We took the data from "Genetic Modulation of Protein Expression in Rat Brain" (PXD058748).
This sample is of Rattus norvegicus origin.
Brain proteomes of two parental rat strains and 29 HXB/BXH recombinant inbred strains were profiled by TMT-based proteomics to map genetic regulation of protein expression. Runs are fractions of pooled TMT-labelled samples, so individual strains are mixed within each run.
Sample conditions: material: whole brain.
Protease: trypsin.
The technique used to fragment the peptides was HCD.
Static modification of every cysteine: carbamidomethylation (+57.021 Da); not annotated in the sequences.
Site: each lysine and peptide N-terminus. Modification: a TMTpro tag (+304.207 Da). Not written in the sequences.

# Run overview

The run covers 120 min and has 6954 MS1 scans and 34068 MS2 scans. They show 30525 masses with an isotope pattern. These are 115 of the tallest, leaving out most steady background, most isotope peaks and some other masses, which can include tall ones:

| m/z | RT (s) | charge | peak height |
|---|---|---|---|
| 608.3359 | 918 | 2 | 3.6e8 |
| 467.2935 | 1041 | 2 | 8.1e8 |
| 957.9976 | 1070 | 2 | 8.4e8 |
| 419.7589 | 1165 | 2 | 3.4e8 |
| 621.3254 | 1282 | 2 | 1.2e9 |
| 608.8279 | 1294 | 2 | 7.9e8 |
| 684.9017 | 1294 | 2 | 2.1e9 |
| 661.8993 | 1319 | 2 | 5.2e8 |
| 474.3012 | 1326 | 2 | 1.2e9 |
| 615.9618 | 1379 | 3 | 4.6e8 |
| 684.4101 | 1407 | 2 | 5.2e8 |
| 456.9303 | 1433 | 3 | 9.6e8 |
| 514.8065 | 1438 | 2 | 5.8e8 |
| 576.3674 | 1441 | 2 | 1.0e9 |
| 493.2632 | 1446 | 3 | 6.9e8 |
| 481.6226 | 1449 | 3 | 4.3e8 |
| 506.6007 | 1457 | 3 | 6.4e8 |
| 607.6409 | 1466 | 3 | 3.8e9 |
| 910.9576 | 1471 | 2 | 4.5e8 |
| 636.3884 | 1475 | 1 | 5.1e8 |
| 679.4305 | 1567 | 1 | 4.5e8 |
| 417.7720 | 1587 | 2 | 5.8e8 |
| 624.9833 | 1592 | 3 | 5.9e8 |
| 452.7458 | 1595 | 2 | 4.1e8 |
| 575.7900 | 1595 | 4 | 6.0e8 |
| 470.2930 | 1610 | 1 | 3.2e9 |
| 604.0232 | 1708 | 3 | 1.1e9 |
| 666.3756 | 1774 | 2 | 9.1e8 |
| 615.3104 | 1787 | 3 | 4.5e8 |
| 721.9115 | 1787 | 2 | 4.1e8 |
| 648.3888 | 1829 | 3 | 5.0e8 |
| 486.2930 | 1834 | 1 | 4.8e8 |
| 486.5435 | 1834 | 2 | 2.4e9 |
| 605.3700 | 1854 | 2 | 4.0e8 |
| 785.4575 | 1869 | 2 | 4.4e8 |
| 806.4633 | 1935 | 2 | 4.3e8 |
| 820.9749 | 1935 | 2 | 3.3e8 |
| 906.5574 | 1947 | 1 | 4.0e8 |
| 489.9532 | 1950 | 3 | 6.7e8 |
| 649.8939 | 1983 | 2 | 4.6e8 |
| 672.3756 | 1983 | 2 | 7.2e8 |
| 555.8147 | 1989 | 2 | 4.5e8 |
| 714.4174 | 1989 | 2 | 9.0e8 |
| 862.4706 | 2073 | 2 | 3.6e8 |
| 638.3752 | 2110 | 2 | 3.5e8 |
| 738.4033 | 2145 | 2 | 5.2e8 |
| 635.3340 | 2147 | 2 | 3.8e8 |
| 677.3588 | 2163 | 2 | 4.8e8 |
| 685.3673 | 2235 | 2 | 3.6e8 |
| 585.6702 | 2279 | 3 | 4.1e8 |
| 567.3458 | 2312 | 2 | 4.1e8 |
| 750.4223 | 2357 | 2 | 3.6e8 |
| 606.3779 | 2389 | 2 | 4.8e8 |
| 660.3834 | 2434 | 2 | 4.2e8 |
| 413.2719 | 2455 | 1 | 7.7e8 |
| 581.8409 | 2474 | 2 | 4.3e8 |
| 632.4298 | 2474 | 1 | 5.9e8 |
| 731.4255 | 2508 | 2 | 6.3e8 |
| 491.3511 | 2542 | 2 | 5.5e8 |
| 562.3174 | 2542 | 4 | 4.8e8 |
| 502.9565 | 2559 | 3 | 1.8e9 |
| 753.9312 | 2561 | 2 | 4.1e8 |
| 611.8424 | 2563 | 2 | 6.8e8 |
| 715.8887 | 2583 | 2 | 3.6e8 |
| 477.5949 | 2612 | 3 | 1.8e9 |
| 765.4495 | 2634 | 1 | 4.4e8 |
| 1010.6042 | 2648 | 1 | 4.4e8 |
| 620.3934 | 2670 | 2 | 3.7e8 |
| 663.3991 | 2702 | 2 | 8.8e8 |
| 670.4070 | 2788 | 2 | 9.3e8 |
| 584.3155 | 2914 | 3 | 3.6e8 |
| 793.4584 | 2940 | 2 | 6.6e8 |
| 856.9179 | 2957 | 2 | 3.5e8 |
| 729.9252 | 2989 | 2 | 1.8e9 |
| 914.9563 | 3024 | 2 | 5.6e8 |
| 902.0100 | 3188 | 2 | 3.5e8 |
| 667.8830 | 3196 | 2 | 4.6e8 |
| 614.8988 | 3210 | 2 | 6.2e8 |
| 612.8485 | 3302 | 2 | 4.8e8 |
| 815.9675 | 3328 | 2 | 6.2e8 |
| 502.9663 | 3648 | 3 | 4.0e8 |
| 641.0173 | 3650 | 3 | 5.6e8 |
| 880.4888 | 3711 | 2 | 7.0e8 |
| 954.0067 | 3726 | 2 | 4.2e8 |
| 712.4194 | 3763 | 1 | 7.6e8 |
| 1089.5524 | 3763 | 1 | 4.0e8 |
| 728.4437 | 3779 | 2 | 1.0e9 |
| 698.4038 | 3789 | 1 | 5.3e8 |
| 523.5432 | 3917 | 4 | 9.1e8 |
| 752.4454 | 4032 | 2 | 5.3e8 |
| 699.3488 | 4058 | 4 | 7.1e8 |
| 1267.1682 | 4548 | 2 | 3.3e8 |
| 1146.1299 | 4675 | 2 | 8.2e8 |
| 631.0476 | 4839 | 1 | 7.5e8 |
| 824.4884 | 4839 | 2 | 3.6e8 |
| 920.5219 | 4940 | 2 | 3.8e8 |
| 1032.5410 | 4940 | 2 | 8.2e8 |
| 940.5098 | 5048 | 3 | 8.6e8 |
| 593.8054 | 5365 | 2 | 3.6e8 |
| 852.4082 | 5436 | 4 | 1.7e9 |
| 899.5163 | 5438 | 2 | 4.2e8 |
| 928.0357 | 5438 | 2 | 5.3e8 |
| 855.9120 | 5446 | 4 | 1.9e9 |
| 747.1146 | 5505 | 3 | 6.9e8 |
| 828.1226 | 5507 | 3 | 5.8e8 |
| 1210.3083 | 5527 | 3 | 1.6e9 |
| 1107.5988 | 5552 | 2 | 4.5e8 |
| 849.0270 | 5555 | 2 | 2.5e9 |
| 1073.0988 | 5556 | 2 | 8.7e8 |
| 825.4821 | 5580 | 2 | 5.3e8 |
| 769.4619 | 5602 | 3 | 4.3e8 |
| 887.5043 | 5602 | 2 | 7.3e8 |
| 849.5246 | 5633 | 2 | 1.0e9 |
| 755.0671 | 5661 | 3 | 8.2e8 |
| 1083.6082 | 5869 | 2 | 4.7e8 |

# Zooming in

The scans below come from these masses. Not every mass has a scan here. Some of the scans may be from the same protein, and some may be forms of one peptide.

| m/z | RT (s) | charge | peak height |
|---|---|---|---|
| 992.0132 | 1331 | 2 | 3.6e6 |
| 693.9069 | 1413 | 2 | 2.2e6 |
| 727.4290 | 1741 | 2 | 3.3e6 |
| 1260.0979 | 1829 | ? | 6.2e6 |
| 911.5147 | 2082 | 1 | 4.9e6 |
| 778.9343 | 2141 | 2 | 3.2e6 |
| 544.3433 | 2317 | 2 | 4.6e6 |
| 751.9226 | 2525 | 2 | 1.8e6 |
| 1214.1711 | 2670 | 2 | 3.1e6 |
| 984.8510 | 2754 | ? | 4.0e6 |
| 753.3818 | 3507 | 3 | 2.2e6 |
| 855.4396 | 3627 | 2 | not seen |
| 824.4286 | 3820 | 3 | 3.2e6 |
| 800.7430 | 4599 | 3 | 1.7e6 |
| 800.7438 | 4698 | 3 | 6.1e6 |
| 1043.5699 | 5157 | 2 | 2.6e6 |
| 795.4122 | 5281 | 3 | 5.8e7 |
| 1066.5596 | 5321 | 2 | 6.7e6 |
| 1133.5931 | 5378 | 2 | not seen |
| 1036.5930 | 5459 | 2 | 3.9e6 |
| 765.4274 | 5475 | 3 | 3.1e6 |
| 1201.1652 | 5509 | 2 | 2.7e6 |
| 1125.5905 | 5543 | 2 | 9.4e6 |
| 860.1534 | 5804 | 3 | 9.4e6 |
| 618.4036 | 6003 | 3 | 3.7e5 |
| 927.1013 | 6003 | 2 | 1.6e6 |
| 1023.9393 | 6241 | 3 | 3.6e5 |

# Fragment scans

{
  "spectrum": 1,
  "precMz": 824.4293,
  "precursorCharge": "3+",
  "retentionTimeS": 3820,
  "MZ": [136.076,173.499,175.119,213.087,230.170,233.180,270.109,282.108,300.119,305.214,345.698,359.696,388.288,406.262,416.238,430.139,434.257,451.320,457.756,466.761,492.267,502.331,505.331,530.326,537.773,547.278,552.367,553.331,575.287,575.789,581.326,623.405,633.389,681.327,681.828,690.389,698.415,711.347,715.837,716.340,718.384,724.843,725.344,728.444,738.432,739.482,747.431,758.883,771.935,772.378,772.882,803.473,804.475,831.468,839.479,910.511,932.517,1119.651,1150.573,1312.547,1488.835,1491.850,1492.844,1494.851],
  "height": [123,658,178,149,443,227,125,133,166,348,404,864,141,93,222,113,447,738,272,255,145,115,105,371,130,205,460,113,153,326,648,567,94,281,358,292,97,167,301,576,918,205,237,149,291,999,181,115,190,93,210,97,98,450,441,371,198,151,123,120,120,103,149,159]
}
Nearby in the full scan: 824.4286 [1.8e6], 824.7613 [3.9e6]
Hits:
- EFHITCGPDSLATDATK (0.99)
From: Presequence protease, mitochondrial (Pitrm1, A0A0G2K6D5)
Fragment annotation:
213.087,PD internal
270.109,GPD internal
282.108,PDS-H2O internal
300.119,PDS internal
305.214,intact tag
359.696,b3^2+
406.262,a1
416.238,b4^2+
430.139,CGPD internal
434.257,b1
451.320,y1
457.756,b5-H2O^2+
466.761,b5^2+
537.773,b6-H2O^2+
552.367,y2
553.331,a2
575.287,b7^2+
581.326,b2
623.405,y3
681.327,b9^2+
681.828,b9^2+ isotope
690.389,a3
715.837,b10-H2O^2+
718.384,b3
724.843,b10^2+
725.344,b10^2+ isotope
738.432,y4
772.378,b11-H2O^2+
803.473,a4
804.475,a4 isotope
831.468,b4
839.479,y5
910.511,y6
932.517,b5

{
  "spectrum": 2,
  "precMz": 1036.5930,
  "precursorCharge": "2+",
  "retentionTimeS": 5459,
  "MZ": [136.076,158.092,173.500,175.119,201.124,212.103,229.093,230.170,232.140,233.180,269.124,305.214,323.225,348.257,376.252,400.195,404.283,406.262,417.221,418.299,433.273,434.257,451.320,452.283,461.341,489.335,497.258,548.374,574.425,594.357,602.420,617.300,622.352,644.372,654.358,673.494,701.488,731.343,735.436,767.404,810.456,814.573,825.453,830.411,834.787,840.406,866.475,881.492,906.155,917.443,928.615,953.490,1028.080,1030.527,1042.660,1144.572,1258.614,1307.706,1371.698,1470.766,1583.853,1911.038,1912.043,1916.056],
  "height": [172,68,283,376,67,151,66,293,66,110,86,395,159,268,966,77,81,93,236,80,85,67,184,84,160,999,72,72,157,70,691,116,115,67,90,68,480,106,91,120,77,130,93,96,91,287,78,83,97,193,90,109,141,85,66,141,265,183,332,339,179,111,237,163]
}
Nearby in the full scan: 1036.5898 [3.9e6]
Hits:
- ALIVLNNLSVNAENQR (0.99)
From: Armadillo repeat-containing X-linked protein 3 (Armcx3, Q5XID7)
Fragment annotation:
158.092,y1-NH3
175.119,y1
201.124,LS internal
229.093,NN internal
305.214,intact tag
348.257,a1
376.252,b1
400.195,y3-NH3
417.221,y3
461.341,a2
489.335,b2
574.425,a3
602.420,b3
617.300,y5
673.494,a4
701.488,b4
731.343,y6
814.573,b5
830.411,y7
917.443,y8
928.615,b6
1028.080,prec-NH3^2+
1030.527,y9
1042.660,b7
1144.572,y10
1258.614,y11
1371.698,y12
1470.766,y13
1583.853,y14

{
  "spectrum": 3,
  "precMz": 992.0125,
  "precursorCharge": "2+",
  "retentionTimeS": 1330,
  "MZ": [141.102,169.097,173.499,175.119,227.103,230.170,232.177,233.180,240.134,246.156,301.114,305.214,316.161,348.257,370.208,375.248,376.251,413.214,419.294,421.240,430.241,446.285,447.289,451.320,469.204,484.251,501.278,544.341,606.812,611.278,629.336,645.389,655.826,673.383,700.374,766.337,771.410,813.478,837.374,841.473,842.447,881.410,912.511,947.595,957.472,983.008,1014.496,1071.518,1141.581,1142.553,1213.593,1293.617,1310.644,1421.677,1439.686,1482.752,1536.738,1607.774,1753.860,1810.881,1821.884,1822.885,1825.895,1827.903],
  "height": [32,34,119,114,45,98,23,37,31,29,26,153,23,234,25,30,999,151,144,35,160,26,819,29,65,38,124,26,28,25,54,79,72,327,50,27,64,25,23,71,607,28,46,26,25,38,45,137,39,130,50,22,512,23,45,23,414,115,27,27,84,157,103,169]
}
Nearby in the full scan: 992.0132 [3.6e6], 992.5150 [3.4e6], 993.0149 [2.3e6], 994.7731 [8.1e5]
Hits:
- AAPEPAAGGDAAAQAPSAR (0.99)
From: Cardiolipin synthase (CMP-forming) (Crls1, Q5U2V5)
Fragment annotation:
141.102,AP-CO internal
169.097,AP internal
175.119,y1
227.103,PE internal
240.134,PAA internal
246.156,y2
301.114,AGGD internal
305.214,intact tag
316.161,y3-NH3
348.257,a1
376.251,b1
413.214,y4-NH3
419.294,a2
430.241,y4
447.289,b2
469.204,PAAGGD internal
484.251,y5-NH3
501.278,y5
544.341,b3
629.336,y6
645.389,a4
655.826,y15^2+
673.383,b4
700.374,y7
771.410,y8
813.478,a6
841.473,b6
842.447,y9
912.511,b7
957.472,y10
983.008,prec-H2O^2+
1014.496,y11
1071.518,y12
1141.581,b10
1142.553,y13
1213.593,y14
1293.617,y15-NH3
1310.644,y15
1421.677,y16-H2O
1439.686,y16
1482.752,b14
1536.738,y17
1607.774,y18

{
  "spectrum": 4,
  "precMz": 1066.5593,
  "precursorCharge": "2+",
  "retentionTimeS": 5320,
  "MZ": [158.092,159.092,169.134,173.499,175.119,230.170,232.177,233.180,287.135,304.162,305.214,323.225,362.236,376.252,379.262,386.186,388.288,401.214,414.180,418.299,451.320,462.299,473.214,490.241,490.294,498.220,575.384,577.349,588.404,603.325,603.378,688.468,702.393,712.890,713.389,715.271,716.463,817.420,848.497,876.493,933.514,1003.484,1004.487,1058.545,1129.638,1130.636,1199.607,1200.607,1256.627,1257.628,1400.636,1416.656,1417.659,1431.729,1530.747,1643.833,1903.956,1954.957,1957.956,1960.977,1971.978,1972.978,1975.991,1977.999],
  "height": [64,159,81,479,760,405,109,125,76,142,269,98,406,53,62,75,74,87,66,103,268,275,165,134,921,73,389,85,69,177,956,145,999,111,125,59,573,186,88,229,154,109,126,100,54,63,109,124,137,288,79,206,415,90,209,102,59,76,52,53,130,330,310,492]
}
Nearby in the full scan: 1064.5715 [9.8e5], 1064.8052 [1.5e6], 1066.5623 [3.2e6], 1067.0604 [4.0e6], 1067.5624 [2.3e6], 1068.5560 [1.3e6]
Hits:
- GQLICGPVGEDVLWER (0.99)
From: Probable cysteine--tRNA ligase, mitochondrial (Cars2, B2GV57)
Fragment annotation:
158.092,y1-NH3
159.092,imm W
175.119,y1
287.135,y2-NH3
304.162,y2
305.214,intact tag
362.236,b1
414.180,CGPV internal
462.299,a2
473.214,y3-NH3
490.241,y3
490.294,b2
498.220,PVGED internal
575.384,a3
603.325,y4
603.378,b3
688.468,a4
702.393,y5
716.463,b4
817.420,y6
848.497,a5
876.493,b5
933.514,b6
1003.484,y8
1004.487,y8 isotope
1129.638,b8
1130.636,b8 isotope
1199.607,y10
1200.607,y10 isotope
1256.627,y11
1416.656,y12

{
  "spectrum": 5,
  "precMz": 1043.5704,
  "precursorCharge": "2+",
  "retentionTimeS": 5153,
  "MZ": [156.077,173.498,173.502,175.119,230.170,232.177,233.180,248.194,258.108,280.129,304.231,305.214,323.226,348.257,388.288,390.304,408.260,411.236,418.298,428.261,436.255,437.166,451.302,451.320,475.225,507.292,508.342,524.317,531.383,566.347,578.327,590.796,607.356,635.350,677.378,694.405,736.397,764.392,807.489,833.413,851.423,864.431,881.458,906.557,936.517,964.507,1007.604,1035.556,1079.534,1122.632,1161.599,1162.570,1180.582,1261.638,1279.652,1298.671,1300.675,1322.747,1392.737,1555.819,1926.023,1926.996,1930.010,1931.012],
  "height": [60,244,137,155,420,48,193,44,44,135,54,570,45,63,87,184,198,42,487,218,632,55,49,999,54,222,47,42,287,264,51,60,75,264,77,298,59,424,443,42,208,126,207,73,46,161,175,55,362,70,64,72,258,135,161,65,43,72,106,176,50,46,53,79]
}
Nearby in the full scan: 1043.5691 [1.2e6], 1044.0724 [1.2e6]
Hits:
- MAQESLDTVLQDK (0.99)
From: Splicing factor, arginine/serine-rich 14 (Predicted) (Sugp2, A6KA71)
Fragment annotation:
258.108,QE internal
305.214,intact tag
408.260,a1
436.255,b1
451.320,y1
507.292,b2
566.347,y2
607.356,a3
635.350,b3
677.378,y3-NH3
694.405,y3
736.397,a4
764.392,b4
807.489,y4
833.413,b5-H2O
851.423,b5
906.557,y5
936.517,a6
964.507,b6
1007.604,y6
1079.534,b7
1122.632,y7
1162.570,b8-H2O
1180.582,b8
1261.638,b9-H2O
1279.652,b9
1322.747,y9
1392.737,b10

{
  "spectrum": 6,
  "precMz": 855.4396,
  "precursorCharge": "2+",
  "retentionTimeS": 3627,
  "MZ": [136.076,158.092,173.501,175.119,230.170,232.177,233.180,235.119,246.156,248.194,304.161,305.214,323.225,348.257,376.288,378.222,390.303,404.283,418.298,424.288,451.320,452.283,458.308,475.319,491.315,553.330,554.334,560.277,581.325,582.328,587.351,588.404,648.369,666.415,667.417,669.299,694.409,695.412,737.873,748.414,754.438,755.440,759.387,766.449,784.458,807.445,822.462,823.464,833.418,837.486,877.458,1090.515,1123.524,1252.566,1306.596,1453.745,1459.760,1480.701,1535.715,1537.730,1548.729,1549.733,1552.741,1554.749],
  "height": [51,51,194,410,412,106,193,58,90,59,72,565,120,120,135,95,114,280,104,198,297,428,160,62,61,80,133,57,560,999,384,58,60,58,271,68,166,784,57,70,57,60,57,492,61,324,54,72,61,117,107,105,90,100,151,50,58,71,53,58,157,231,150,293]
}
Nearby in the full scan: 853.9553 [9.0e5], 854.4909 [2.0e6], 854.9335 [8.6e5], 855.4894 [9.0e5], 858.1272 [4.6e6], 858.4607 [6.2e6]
Hits:
- VSEQEMDEVIAR (0.99)
From: PDZ domain-containing protein 2 (Pdzd2, Q9QZR8)
Fragment annotation:
158.092,y1-NH3
175.119,y1
246.156,y2
305.214,intact tag
376.288,a1
404.283,b1
458.308,y4
491.315,b2
587.351,y5
748.414,b4
833.418,y7
877.458,b5
1090.515,y9
1123.524,b7
1252.566,b8
1306.596,y11

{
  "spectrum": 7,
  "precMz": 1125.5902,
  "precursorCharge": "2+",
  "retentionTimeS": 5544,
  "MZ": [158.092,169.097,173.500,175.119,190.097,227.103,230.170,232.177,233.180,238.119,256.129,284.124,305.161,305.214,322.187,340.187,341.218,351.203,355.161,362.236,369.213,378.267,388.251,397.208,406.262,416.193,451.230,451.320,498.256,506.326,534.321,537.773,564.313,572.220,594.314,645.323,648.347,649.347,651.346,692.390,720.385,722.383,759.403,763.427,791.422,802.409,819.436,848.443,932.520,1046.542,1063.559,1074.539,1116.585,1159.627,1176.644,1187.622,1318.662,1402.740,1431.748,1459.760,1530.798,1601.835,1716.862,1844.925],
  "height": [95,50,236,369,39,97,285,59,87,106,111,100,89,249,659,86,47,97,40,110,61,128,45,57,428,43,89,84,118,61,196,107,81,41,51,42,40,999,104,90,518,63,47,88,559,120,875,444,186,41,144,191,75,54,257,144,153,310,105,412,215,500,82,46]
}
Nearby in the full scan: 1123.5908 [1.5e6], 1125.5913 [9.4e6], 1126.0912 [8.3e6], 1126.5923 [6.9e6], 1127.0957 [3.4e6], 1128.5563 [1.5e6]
Hits:
- TQDAAGPELMLPASIEFR (0.99)
From: Afadin (Afdn, O35889)
Fragment annotation:
158.092,y1-NH3
169.097,PA internal
175.119,y1
227.103,PE internal
238.119,PAS-H2O internal
256.129,PAS internal
284.124,GPE internal
305.161,y2-NH3
305.214,intact tag
322.187,y2
340.187,PEL internal
355.161,AGPE internal
369.213,LPAS internal
378.267,a1
397.208,GPEL internal
406.262,b1
451.230,y3
498.256,PASIE internal
506.326,a2
534.321,b2
564.313,y4
645.323,PASIEF internal
649.347,b3
651.346,y5
692.390,a4
720.385,b4
722.383,y6
763.427,a5
791.422,b5
802.409,y7-NH3
819.436,y7
848.443,b6
932.520,y8
1046.542,y9-NH3
1063.559,y9
1074.539,b8
1116.585,prec-H2O^2+
1159.627,y10-NH3
1176.644,y10
1187.622,b9
1318.662,b10
1402.740,y12
1431.748,b11
1459.760,y13
1530.798,y14
1601.835,y15
1716.862,y16
1844.925,y17

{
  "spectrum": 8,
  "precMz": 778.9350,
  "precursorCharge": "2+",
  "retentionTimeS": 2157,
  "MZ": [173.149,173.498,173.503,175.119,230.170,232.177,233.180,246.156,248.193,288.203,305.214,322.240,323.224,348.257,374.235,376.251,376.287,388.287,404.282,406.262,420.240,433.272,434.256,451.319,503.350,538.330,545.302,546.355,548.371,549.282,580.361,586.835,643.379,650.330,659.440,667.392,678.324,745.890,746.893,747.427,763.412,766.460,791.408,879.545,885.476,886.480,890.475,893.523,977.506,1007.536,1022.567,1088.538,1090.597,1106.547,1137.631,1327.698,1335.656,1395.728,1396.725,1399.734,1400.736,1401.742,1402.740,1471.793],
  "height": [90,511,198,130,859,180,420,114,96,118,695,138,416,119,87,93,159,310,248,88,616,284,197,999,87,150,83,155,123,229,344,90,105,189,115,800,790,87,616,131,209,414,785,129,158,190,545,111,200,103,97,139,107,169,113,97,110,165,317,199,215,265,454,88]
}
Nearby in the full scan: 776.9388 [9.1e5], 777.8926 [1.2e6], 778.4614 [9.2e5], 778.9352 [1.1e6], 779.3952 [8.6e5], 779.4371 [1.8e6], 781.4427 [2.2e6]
Hits:
- DEEIVSEK (0.99)
From: Sodium/hydrogen exchanger 6 (Slc9a6, D3ZJ86)
Fragment annotation:
305.214,intact tag
420.240,b1
451.319,y1
549.282,b2
580.361,y2
650.330,a3
667.392,y3
678.324,b3
763.412,a4
766.460,y4
791.408,b4
879.545,y5
890.475,b5
977.506,b6
1088.538,b7-H2O
1106.547,b7
1137.631,y7

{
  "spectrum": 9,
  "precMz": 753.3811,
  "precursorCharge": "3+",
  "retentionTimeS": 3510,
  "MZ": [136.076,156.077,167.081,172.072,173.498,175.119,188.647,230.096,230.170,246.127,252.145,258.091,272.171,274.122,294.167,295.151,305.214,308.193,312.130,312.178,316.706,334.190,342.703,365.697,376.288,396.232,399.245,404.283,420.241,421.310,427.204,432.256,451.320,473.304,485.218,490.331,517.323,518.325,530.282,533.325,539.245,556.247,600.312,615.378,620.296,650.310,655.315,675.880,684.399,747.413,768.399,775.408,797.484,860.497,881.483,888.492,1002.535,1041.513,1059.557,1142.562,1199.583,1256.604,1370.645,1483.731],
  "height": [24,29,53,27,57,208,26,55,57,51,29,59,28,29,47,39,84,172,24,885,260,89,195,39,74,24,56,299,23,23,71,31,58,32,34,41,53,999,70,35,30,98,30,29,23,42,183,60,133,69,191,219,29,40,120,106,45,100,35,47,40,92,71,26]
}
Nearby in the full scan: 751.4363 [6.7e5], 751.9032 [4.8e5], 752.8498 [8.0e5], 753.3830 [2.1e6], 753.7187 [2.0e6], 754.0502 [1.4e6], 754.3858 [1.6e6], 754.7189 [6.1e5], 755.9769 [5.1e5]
Hits:
- VNPCLNGGTCLLVEDHR (0.99)
From: Coagulation factor XII (F12, D3ZTE0)
Fragment annotation:
172.072,NG internal
175.119,y1
230.096,PC-CO internal
246.127,CL-CO internal
258.091,PC internal
274.122,CL internal
294.167,y2-H2O
295.151,y2-NH3
305.214,intact tag
312.178,y2
376.288,a1
404.283,b1
427.204,y3
485.218,NPCL internal
490.331,a2
518.325,b2
556.247,y4
615.378,b3
620.296,y11-NH3^2+
655.315,y5
747.413,a4
768.399,y6
775.408,b4
860.497,a5
881.483,y7
888.492,b5
1002.535,b6
1041.513,y8
1059.557,b7
1142.562,y9
1199.583,y10
1256.604,y11
1370.645,y12
1483.731,y13

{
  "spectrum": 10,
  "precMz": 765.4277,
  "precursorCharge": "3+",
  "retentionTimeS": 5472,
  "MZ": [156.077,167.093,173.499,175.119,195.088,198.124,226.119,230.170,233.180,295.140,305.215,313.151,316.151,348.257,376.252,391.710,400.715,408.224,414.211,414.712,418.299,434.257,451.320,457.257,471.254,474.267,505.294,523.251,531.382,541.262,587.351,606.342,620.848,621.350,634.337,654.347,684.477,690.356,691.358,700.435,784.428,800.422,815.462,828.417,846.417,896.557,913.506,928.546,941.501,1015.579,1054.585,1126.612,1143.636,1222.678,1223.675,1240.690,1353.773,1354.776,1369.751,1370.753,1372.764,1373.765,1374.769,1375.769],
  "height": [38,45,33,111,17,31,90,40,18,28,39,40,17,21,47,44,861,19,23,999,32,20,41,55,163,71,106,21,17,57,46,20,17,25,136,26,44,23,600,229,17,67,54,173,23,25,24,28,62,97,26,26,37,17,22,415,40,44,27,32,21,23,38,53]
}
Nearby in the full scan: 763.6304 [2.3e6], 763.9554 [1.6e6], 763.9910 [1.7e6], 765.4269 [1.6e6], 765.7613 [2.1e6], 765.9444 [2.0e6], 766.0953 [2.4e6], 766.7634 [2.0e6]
Hits:
- AEEGHLIPQSLDLIGLER (0.99)
From: Tyrosyl-DNA phosphodiesterase 2 (Tdp2, Q3T1H5)
Fragment annotation:
167.093,GH-CO internal
175.119,y1
195.088,GH internal
198.124,PQ-CO internal
226.119,PQ internal
295.140,PQS-H2O internal
305.215,intact tag
313.151,PQS internal
316.151,SLD internal
348.257,a1
376.252,b1
414.712,b5^2+
471.254,b6^2+
474.267,y4
505.294,b2
541.262,PQSLD internal
587.351,y5
606.342,a3
620.848,y11^2+
621.350,y11^2+ isotope
634.337,b3
654.347,PQSLDL internal
691.358,b4
700.435,y6
800.422,a5
815.462,y7
828.417,b5
913.506,a6
928.546,y8
941.501,b6
1015.579,y9
1054.585,b7
1126.612,y10-NH3
1143.636,y10
1222.678,y11-H2O
1223.675,y11-H2O isotope
1240.690,y11
1353.773,y12
1354.776,y12 isotope

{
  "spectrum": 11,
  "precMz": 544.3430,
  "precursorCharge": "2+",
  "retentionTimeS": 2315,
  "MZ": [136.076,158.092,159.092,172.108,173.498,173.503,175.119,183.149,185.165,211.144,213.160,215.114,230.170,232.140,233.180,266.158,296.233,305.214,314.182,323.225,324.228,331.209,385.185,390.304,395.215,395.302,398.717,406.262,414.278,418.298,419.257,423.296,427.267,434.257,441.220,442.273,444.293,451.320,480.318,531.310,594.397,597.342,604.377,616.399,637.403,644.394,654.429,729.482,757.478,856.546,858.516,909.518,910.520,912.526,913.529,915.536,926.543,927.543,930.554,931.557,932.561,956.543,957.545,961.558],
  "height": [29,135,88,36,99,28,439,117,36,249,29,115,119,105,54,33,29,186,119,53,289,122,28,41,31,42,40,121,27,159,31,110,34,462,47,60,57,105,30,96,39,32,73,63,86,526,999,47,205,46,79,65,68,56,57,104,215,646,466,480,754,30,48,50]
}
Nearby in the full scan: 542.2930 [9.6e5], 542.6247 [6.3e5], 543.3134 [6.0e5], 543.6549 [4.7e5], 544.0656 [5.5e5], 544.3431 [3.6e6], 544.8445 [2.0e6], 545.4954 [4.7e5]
Hits:
- EPLIVGR (0.90)
- EPILVGR (0.05)
I/L variants: identical fragment masses.
From: Probable cysteine--tRNA ligase, mitochondrial (Cars2, B2GV57)
Fragment annotation for the leading candidate:
158.092,y1-NH3
175.119,y1
183.149,PL-CO internal
185.165,IV-CO internal
211.144,PL internal
213.160,IV internal
215.114,y2-NH3
232.140,y2
305.214,intact tag
314.182,y3-NH3
324.228,PLI internal
331.209,y3
406.262,a1
423.296,PLIV internal
427.267,y4-NH3
434.257,b1
444.293,y4
480.318,PLIVG internal
531.310,b2
616.399,a3
637.403,y6-NH3
644.394,b3
654.429,y6
729.482,a4
757.478,b4
856.546,b5

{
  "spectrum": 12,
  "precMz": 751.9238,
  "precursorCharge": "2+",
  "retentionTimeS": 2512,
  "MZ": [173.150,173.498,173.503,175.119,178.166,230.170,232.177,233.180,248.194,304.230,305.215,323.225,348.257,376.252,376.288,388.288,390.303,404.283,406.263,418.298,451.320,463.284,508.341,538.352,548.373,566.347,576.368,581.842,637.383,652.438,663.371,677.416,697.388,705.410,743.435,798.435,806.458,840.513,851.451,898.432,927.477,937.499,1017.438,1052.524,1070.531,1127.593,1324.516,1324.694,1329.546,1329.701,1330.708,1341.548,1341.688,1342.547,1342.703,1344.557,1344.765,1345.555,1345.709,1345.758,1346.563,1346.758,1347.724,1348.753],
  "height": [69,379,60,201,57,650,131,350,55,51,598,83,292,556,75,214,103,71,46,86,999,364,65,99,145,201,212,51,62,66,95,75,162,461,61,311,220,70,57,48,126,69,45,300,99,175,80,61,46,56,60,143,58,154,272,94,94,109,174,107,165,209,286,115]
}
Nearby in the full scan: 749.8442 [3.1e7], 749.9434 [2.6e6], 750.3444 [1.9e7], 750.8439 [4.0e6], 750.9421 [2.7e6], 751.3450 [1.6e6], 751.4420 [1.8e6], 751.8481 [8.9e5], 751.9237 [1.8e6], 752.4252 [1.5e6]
Hits:
- ASLETMDK (0.99)
From: Fatty-acid amide hydrolase 1 (Faah, P97612)
Fragment annotation:
305.215,intact tag
348.257,a1
376.252,b1
451.320,y1
463.284,b2
548.373,a3
566.347,y2
576.368,b3
677.416,a4
697.388,y3
705.410,b4
798.435,y4
806.458,b5
927.477,y5
937.499,b6
1052.524,b7
1127.593,y7

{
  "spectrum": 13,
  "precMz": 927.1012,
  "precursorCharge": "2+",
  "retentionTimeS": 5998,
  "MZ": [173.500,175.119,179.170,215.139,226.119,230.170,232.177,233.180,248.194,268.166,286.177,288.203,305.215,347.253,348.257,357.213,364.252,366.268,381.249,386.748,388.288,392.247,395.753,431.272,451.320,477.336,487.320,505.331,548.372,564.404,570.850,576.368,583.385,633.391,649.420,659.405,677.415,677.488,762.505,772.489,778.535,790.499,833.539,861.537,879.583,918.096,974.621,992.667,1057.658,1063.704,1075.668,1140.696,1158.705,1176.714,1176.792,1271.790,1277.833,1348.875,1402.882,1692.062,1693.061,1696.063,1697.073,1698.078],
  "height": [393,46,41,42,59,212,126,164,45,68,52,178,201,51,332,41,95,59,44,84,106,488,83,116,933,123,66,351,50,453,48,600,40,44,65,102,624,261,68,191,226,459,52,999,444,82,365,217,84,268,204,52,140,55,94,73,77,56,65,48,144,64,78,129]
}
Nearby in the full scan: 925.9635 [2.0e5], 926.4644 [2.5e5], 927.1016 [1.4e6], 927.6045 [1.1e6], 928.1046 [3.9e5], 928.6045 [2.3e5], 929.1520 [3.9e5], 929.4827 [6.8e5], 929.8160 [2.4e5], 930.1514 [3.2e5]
Hits:
- SIATLAITTLLK (0.99)
From: Coatomer subunit gamma-1 (Copg1, Q4AEF8) (or a close relative)
Fragment annotation:
215.139,TL internal
268.166,IAT-H2O internal
286.177,IAT internal
305.215,intact tag
357.213,ATLA internal
364.252,a1
392.247,b1
451.320,y1
477.336,a2
487.320,b2-H2O
505.331,b2
548.372,a3
564.404,y2
576.368,b3
649.420,a4
659.405,b4-H2O
677.415,b4
677.488,y3
762.505,a5
772.489,b5-H2O
778.535,y4
790.499,b5
833.539,a6
861.537,b6
879.583,y5
918.096,prec-H2O^2+
974.621,b7
992.667,y6
1057.658,b8-H2O
1063.704,y7
1075.668,b8
1158.705,b9-H2O
1176.714,b9
1176.792,y8
1271.790,b10-H2O
1277.833,y9
1348.875,y10
1402.882,b11

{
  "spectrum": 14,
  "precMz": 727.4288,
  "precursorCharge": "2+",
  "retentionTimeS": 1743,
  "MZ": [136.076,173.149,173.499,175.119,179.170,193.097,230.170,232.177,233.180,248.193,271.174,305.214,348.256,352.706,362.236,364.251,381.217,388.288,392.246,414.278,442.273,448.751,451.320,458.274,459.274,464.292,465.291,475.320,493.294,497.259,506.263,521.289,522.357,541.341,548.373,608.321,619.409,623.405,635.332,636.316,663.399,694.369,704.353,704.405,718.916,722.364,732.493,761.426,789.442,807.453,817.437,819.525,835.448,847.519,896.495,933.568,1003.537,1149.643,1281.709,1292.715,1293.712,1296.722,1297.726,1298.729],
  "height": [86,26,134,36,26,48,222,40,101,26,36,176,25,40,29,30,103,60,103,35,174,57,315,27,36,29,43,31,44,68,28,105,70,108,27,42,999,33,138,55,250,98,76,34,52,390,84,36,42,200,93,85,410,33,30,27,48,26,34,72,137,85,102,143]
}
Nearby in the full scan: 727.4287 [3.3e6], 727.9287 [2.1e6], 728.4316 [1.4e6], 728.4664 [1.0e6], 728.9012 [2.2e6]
Hits:
- SENSLPAK (0.99)
From: GRB10 interacting GYF protein 2 (Gigyf2, A0A096MKC0)
Fragment annotation:
305.214,intact tag
364.251,a1
392.246,b1
451.320,y1
493.294,a2
521.289,b2
522.357,y2
619.409,y3
635.332,b3
694.369,a4
704.353,b4-H2O
718.916,prec-NH3^2+
722.364,b4
732.493,y4
807.453,a5
817.437,b5-H2O
819.525,y5
835.448,b5
933.568,y6
1003.537,b7

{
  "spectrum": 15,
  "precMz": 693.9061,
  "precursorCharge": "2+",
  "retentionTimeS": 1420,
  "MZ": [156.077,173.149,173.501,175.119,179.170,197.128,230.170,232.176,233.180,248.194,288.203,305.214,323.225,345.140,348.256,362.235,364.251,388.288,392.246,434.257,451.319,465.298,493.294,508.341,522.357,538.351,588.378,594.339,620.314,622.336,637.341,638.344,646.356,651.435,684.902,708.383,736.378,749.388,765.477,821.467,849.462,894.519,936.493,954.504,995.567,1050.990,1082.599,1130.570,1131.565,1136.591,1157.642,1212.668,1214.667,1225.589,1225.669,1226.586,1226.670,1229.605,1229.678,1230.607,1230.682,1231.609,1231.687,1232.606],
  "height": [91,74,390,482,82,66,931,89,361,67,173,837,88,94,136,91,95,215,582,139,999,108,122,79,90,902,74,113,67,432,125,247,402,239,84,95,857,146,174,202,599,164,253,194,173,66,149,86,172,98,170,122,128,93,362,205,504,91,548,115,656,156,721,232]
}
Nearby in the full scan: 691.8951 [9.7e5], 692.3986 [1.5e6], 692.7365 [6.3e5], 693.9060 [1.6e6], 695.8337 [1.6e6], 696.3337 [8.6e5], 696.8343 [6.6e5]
Hits:
- STENISK (0.99)
From: Regulation of nuclear pre-mRNA domain containing 2 (Rprd2, A0A0G2JTD1)
Fragment annotation:
305.214,intact tag
345.140,TEN internal
364.251,a1
392.246,b1
451.319,y1
465.298,a2
493.294,b2
538.351,y2
594.339,a3
622.336,b3
651.435,y3
684.902,prec-H2O^2+
708.383,a4
736.378,b4
765.477,y4
821.467,a5
849.462,b5
894.519,y5
936.493,b6
995.567,y6

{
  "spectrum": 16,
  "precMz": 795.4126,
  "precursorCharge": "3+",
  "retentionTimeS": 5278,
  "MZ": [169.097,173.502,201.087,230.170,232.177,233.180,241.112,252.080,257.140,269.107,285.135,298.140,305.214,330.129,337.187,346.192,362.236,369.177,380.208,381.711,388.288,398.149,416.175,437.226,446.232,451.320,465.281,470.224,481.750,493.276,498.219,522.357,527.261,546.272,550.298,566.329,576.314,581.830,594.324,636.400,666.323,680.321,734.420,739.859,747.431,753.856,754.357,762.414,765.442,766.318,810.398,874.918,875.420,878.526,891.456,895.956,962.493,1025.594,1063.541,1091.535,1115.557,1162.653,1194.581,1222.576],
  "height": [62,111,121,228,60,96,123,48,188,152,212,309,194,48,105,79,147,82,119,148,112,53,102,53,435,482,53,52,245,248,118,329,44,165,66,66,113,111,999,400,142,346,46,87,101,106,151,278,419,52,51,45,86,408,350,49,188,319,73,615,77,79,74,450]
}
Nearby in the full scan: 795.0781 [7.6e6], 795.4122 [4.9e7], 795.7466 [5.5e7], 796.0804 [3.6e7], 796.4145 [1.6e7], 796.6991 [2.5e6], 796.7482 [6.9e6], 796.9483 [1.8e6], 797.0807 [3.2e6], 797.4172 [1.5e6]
Hits:
- GMTPAEAEMHFLENAK (0.99)
From: Type II brain 4.1 minor isoform (Q9JMB2)
Fragment annotation:
169.097,PA internal
201.087,AE internal
241.112,MH-CO internal
257.140,HF-CO internal
269.107,MH internal
285.135,HF internal
298.140,PAE internal
305.214,intact tag
330.129,EAE internal
362.236,b1
369.177,PAEA internal
398.149,EMH internal
416.175,MHF internal
451.320,y1
465.281,a2
493.276,b2
498.219,PAEAE internal
522.357,y2
527.261,HFLE internal
566.329,a3
576.314,b3-H2O
581.830,y7^2+
594.324,b3
636.400,y3
680.321,b10^2+
734.420,a5
747.431,y4-H2O
753.856,b11^2+
754.357,b11^2+ isotope
762.414,b5
765.442,y4
810.398,b12^2+
874.918,b13^2+
875.420,b13^2+ isotope
878.526,y5
891.456,b6
895.956,y13^2+
962.493,b7
1025.594,y6
1063.541,a8
1091.535,b8
1162.653,y7
1194.581,a9
1222.576,b9

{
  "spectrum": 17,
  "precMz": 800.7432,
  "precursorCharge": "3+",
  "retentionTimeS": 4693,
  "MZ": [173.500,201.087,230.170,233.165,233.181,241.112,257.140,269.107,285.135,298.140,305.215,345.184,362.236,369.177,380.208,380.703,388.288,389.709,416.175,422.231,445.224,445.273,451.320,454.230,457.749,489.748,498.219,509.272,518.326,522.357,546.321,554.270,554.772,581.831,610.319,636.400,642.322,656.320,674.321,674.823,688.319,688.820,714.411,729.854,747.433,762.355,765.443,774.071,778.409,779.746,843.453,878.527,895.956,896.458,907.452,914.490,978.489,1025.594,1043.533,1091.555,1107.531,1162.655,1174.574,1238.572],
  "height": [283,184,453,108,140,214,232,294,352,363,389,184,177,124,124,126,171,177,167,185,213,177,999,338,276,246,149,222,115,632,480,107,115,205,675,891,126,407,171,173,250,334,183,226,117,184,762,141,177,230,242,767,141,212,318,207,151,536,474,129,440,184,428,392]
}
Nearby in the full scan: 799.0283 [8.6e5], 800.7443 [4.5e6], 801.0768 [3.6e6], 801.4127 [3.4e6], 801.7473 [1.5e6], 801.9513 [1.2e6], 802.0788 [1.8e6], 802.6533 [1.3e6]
Against scan 16, the neutral mass is about 15.99 Da heavier. The peaks in common include that scan's y2, y3, y4, y5, y6, y7, y7^2+ and y13^2+. Moved by the same mass: that scan's b2 to 509.272, b3 to 610.319, b5 to 778.409, b6 to 907.452, b7 to 978.489.
Hits:
- GM[Oxidation]TPAEAEMHFLENAK (0.99)
From: Type II brain 4.1 minor isoform (Q9JMB2)
Fragment annotation:
201.087,AE internal
241.112,MH-CO internal
257.140,HF-CO internal
269.107,MH internal
285.135,HF internal
298.140,PAE internal
305.215,intact tag
362.236,b1
369.177,PAEA internal
416.175,MHF internal
445.273,b2-CH4SO
451.320,y1
498.219,PAEAE internal
509.272,b2
522.357,y2
546.321,b3-CH4SO
581.831,y7^2+
610.319,b3
636.400,y3
688.319,b10^2+
688.820,b10^2+ isotope
714.411,b5-CH4SO
747.433,y4-H2O
765.443,y4
778.409,b5
843.453,b6-CH4SO
878.527,y5
895.956,y13^2+
896.458,y13^2+ isotope
907.452,b6
914.490,b7-CH4SO
978.489,b7
1025.594,y6
1043.533,b8-CH4SO
1107.531,b8
1162.655,y7
1174.574,b9-CH4SO
1238.572,b9

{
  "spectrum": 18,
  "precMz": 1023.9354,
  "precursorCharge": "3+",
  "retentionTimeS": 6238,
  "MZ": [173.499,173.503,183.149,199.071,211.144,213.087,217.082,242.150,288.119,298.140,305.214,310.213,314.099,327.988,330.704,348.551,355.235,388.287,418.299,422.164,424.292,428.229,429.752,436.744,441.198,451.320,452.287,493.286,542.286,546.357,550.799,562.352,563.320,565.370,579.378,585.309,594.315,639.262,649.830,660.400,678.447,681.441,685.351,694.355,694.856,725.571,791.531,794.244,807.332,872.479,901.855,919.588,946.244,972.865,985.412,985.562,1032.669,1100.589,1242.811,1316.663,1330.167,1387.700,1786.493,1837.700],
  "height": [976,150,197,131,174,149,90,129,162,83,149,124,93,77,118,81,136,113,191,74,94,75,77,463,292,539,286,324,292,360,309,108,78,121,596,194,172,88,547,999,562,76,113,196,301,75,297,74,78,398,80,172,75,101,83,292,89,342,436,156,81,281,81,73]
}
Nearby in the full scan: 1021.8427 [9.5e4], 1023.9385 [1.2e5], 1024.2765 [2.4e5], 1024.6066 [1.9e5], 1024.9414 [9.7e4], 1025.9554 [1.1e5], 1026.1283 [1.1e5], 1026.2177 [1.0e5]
Hits:
- LQNPDLDSEALLTLPLLQLVQK (0.99)
From: Fatty-acid amide hydrolase 1 (Faah, P97612)
Fragment annotation:
183.149,LP-CO internal
199.071,SE-H2O internal
211.144,LP internal
213.087,PD internal
217.082,SE internal
242.150,LQ internal
288.119,SEA internal
305.214,intact tag
355.235,LLQ internal
418.299,b1
441.198,PDLD internal
451.320,y1
452.287,PLLQ internal
546.357,b2
562.352,y2-NH3
565.370,PLLQL internal
579.378,y2
660.400,b3
678.447,y3
791.531,y4
872.479,b5
919.588,y5
985.562,b6
1032.669,y6
1100.589,b7
1242.811,y8
1316.663,b9
1387.700,b10

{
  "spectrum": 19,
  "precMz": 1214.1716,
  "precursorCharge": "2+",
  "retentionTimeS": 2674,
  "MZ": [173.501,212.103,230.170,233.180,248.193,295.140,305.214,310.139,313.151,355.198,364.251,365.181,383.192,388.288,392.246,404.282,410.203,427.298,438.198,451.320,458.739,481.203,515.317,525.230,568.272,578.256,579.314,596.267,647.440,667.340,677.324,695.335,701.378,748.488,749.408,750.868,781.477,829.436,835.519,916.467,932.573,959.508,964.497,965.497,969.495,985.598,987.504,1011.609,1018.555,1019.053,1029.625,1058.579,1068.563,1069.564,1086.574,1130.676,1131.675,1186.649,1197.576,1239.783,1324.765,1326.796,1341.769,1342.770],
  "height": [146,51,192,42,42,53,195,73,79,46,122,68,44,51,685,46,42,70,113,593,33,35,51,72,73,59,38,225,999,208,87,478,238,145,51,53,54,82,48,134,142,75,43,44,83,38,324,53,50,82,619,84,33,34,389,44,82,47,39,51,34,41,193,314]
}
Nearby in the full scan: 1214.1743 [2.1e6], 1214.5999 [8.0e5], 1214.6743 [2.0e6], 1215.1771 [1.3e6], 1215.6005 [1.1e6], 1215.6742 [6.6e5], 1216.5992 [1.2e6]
Hits:
- SPPDQSAVPNTPPSTPVK (0.99)
From: Alpha-adducin (Add1, Q63028)
Fragment annotation:
212.103,PN internal
295.140,PNT-H2O internal
305.214,intact tag
310.139,PPD internal
313.151,PNT internal
355.198,SAVP internal
364.251,a1
383.192,TPPS internal
392.246,b1
410.203,PNTP internal
438.198,PPDQ internal
451.320,y1
525.230,PPDQS internal
579.314,PPSTPV internal
596.267,PPDQSA internal
647.440,y3
701.378,b4
748.488,y4
829.436,b5
835.519,y5
916.467,b6
932.573,y6
959.508,a7
969.495,b7-H2O
987.504,b7
1011.609,y7-H2O
1018.555,y17^2+
1019.053,y17^2+ isotope
1029.625,y7
1058.579,a8
1068.563,b8-H2O
1069.564,b8-H2O isotope
1086.574,b8
1130.676,y8
1341.769,y10
1342.770,y10 isotope

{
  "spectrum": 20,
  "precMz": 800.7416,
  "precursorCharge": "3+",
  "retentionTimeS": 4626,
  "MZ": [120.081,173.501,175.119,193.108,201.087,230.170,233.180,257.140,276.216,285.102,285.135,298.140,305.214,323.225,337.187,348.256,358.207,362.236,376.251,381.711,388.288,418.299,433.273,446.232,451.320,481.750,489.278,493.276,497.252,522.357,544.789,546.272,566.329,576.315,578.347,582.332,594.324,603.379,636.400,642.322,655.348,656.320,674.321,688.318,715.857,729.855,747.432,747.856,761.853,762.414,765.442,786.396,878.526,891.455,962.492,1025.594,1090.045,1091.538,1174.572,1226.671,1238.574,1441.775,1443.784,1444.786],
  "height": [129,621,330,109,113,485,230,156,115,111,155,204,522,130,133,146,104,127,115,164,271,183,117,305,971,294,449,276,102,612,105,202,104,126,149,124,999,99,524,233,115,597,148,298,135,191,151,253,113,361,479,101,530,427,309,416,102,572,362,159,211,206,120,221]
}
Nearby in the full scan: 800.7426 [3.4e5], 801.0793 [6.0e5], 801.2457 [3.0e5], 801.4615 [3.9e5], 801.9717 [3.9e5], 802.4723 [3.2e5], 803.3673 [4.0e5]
Same precursor as scan 17. A modification may sit on another residue here, which would move the fragments between the two sites. Shared peaks include scan 17's b9, b10^2+, y1, y2, y3, y4, y5 and y6.
Hits:
- GMTPAEAEM[Oxidation]HFLENAK (0.99)
From: Type II brain 4.1 minor isoform (Q9JMB2)
Fragment annotation:
120.081,imm F
201.087,AE internal
257.140,HF-CO internal
285.102,M[Oxidation]H internal
285.135,HF internal
298.140,PAE internal
305.214,intact tag
362.236,b1
451.320,y1
493.276,b2
522.357,y2
566.329,a3
576.315,b3-H2O
594.324,b3
636.400,y3
655.348,y8^2+
688.318,b10^2+
747.432,y4-H2O
761.853,b11^2+
762.414,b5
765.442,y4
878.526,y5
891.455,b6
962.492,b7
1025.594,y6
1091.538,b8
1174.572,b9-CH4SO
1238.574,b9

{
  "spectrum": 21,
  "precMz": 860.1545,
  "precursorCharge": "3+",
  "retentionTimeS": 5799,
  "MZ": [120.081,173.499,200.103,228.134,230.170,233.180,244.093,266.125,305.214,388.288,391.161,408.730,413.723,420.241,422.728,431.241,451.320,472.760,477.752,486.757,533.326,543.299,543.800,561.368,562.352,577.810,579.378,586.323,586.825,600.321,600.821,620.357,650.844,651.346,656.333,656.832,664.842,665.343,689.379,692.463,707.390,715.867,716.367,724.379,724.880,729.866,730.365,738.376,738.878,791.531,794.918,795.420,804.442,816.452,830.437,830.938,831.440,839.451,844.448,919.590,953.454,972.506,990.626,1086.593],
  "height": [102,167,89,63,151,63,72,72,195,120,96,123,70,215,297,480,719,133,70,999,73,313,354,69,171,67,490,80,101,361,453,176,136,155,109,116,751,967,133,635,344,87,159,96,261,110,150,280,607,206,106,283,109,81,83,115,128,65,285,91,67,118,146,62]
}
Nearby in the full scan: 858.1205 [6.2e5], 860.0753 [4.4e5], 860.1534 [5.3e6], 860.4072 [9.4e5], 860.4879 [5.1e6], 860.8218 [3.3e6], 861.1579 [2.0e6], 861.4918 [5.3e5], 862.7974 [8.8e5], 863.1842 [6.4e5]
Hits:
- DLSSHQLNEFLAQVLQK (0.99)
From: Leukotriene A-4 hydrolase (Lta4h, P30349)
Fragment annotation:
120.081,imm F
200.103,AQ internal
228.134,LN internal
244.093,NE internal
266.125,HQ internal
305.214,intact tag
391.161,NEF internal
413.723,b5-H2O^2+
420.241,b1
422.728,b5^2+
451.320,y1
477.752,b6-H2O^2+
486.757,b6^2+
533.326,b2
543.299,b7^2+
543.800,b7^2+ isotope
561.368,y2-H2O
562.352,y2-NH3
579.378,y2
600.321,b8^2+
600.821,b8^2+ isotope
620.357,b3
656.333,b9-NH3^2+
656.832,b9-NH3^2+ isotope
664.842,b9^2+
665.343,b9^2+ isotope
689.379,b4-H2O
692.463,y3
707.390,b4
729.866,b10-NH3^2+
730.365,b10-NH3^2+ isotope
738.376,b10^2+
791.531,y4
794.918,b11^2+
816.452,a5
830.437,b12^2+
830.938,b12^2+ isotope
831.440,b12^2+ 2nd isotope
844.448,b5
919.590,y5
972.506,b6
990.626,y6

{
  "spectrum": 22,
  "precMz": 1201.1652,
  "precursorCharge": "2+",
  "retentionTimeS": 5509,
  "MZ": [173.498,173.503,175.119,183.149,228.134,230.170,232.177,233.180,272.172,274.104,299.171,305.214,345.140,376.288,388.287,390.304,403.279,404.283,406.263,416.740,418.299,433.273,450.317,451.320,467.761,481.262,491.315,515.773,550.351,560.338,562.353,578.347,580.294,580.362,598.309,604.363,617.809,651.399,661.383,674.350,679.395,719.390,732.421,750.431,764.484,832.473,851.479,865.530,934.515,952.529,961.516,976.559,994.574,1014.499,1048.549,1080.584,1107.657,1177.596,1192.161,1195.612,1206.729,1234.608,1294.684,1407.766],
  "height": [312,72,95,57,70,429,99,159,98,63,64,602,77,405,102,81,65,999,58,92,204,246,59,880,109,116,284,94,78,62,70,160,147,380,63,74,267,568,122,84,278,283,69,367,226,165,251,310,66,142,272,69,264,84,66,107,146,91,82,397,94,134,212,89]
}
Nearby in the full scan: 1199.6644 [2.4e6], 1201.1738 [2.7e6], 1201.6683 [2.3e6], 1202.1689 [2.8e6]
Hits:
- VSSTATTQDVIETLAEK (0.99)
From: Afadin (Afdn, O35889)
Fragment annotation:
305.214,intact tag
345.140,TQD internal
376.288,a1
404.283,b1
451.320,y1
491.315,b2
550.351,a3
560.338,b3-H2O
562.353,y2-H2O
578.347,b3
580.362,y2
651.399,y3
661.383,y9^2+
679.395,b4
732.421,b5-H2O
750.431,b5
764.484,y4
851.479,b6
865.530,y5
934.515,b7-H2O
952.529,b7
976.559,y6-H2O
994.574,y6
1080.584,b8
1107.657,y7
1177.596,b9-H2O
1192.161,prec-H2O^2+
1195.612,b9
1206.729,y8
1294.684,b10
1407.766,b11

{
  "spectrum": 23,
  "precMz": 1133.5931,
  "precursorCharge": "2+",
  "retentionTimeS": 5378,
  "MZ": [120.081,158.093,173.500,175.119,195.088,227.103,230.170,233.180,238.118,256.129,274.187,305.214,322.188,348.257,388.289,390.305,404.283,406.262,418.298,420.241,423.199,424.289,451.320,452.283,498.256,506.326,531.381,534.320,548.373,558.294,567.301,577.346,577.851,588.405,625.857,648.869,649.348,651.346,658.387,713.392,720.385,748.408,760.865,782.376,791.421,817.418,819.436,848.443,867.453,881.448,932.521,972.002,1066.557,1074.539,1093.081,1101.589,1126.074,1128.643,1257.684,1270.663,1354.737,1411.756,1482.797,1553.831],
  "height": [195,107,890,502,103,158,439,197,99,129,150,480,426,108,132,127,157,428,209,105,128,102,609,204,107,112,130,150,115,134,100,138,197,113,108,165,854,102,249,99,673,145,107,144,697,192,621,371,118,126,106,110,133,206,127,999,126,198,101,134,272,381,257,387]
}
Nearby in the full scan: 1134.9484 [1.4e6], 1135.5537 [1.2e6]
Against scan 7, this peptide measures about 16.01 Da heavier. Shared peaks include scan 7's b5, b6, b8, y1, y2, y5, y7 and y8.
Hits:
- TQDAAGPELM[Oxidation]LPASIEFR (0.99)
From: Afadin (Afdn, O35889)
Fragment annotation:
120.081,imm F
158.093,y1-NH3
175.119,y1
238.118,PAS-H2O internal
256.129,PAS internal
305.214,intact tag
322.188,y2
406.262,b1
498.256,PASIE internal
506.326,a2
534.320,b2
649.348,b3
651.346,y5
720.385,b4
791.421,b5
819.436,y7
848.443,b6
932.521,y8
1074.539,b8
1101.589,prec-CH4SO^2+
1128.643,y10-CH4SO
1257.684,y11-CH4SO
1270.663,b10-CH4SO
1354.737,y12-CH4SO
1411.756,y13-CH4SO
1482.797,y14-CH4SO
1553.831,y15-CH4SO

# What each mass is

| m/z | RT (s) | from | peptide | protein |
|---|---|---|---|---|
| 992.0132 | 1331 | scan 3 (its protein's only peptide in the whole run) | AAPEPAAGGDAAAQAPSAR | Crls1 (rests on one peptide) |
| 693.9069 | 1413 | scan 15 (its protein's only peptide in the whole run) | STENISK | Rprd2 (rests on one peptide) |
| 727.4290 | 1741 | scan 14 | SENSLPAK | Gigyf2 |
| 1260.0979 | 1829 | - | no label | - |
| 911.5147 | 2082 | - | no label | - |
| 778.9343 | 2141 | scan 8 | DEEIVSEK | Slc9a6 |
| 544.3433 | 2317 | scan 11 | EPLIVGR | Cars2 |
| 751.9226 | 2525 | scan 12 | ASLETMDK | Faah |
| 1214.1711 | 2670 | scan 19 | SPPDQSAVPNTPPSTPVK | Add1 |
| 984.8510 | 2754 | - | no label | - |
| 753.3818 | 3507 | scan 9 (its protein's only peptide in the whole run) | VNPCLNGGTCLLVEDHR | F12 (rests on one peptide) |
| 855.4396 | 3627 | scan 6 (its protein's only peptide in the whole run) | VSEQEMDEVIAR | Pdzd2 (rests on one peptide) |
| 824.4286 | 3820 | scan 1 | EFHITCGPDSLATDATK | Pitrm1 |
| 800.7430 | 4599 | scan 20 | GMTPAEAEM[Oxidation]HFLENAK | Type II brain 4.1 minor isoform (Q9JMB2) |
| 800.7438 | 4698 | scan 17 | GM[Oxidation]TPAEAEMHFLENAK | Type II brain 4.1 minor isoform (Q9JMB2) |
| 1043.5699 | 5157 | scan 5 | MAQESLDTVLQDK | Sugp2 |
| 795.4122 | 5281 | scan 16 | GMTPAEAEMHFLENAK | Type II brain 4.1 minor isoform (Q9JMB2) |
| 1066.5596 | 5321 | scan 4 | GQLICGPVGEDVLWER | Cars2 |
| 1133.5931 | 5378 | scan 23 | TQDAAGPELM[Oxidation]LPASIEFR | Afdn |
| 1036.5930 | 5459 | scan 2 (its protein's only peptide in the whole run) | ALIVLNNLSVNAENQR | Armcx3 (rests on one peptide) |
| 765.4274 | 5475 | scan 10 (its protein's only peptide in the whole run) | AEEGHLIPQSLDLIGLER | Tdp2 (rests on one peptide) |
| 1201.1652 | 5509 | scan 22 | VSSTATTQDVIETLAEK | Afdn |
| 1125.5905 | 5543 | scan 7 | TQDAAGPELMLPASIEFR | Afdn |
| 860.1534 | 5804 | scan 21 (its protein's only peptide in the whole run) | DLSSHQLNEFLAQVLQK | Lta4h (rests on one peptide) |
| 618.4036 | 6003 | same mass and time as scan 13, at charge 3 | SIATLAITTLLK | Copg1 (or a close relative) |
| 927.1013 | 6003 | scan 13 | SIATLAITTLLK | Copg1 (or a close relative) |
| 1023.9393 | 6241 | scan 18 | LQNPDLDSEALLTLPLLQLVQK | Faah |

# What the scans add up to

- Scans 4 and 11: 2 peptides of Probable cysteine--tRNA ligase, mitochondrial (Cars2, B2GV57). These scans cover residues 48-54 and 369-384 of its 550 residues.
- Scans 7, 22 and 23: 2 peptides of Afadin (Afdn, O35889). These scans cover residues 62-78 and 591-608 of its 1829 residues.
- Scans 12 and 18: 2 peptides of Fatty-acid amide hydrolase 1 (Faah, P97612). These scans cover residues 50-57 and 64-85 of its 579 residues.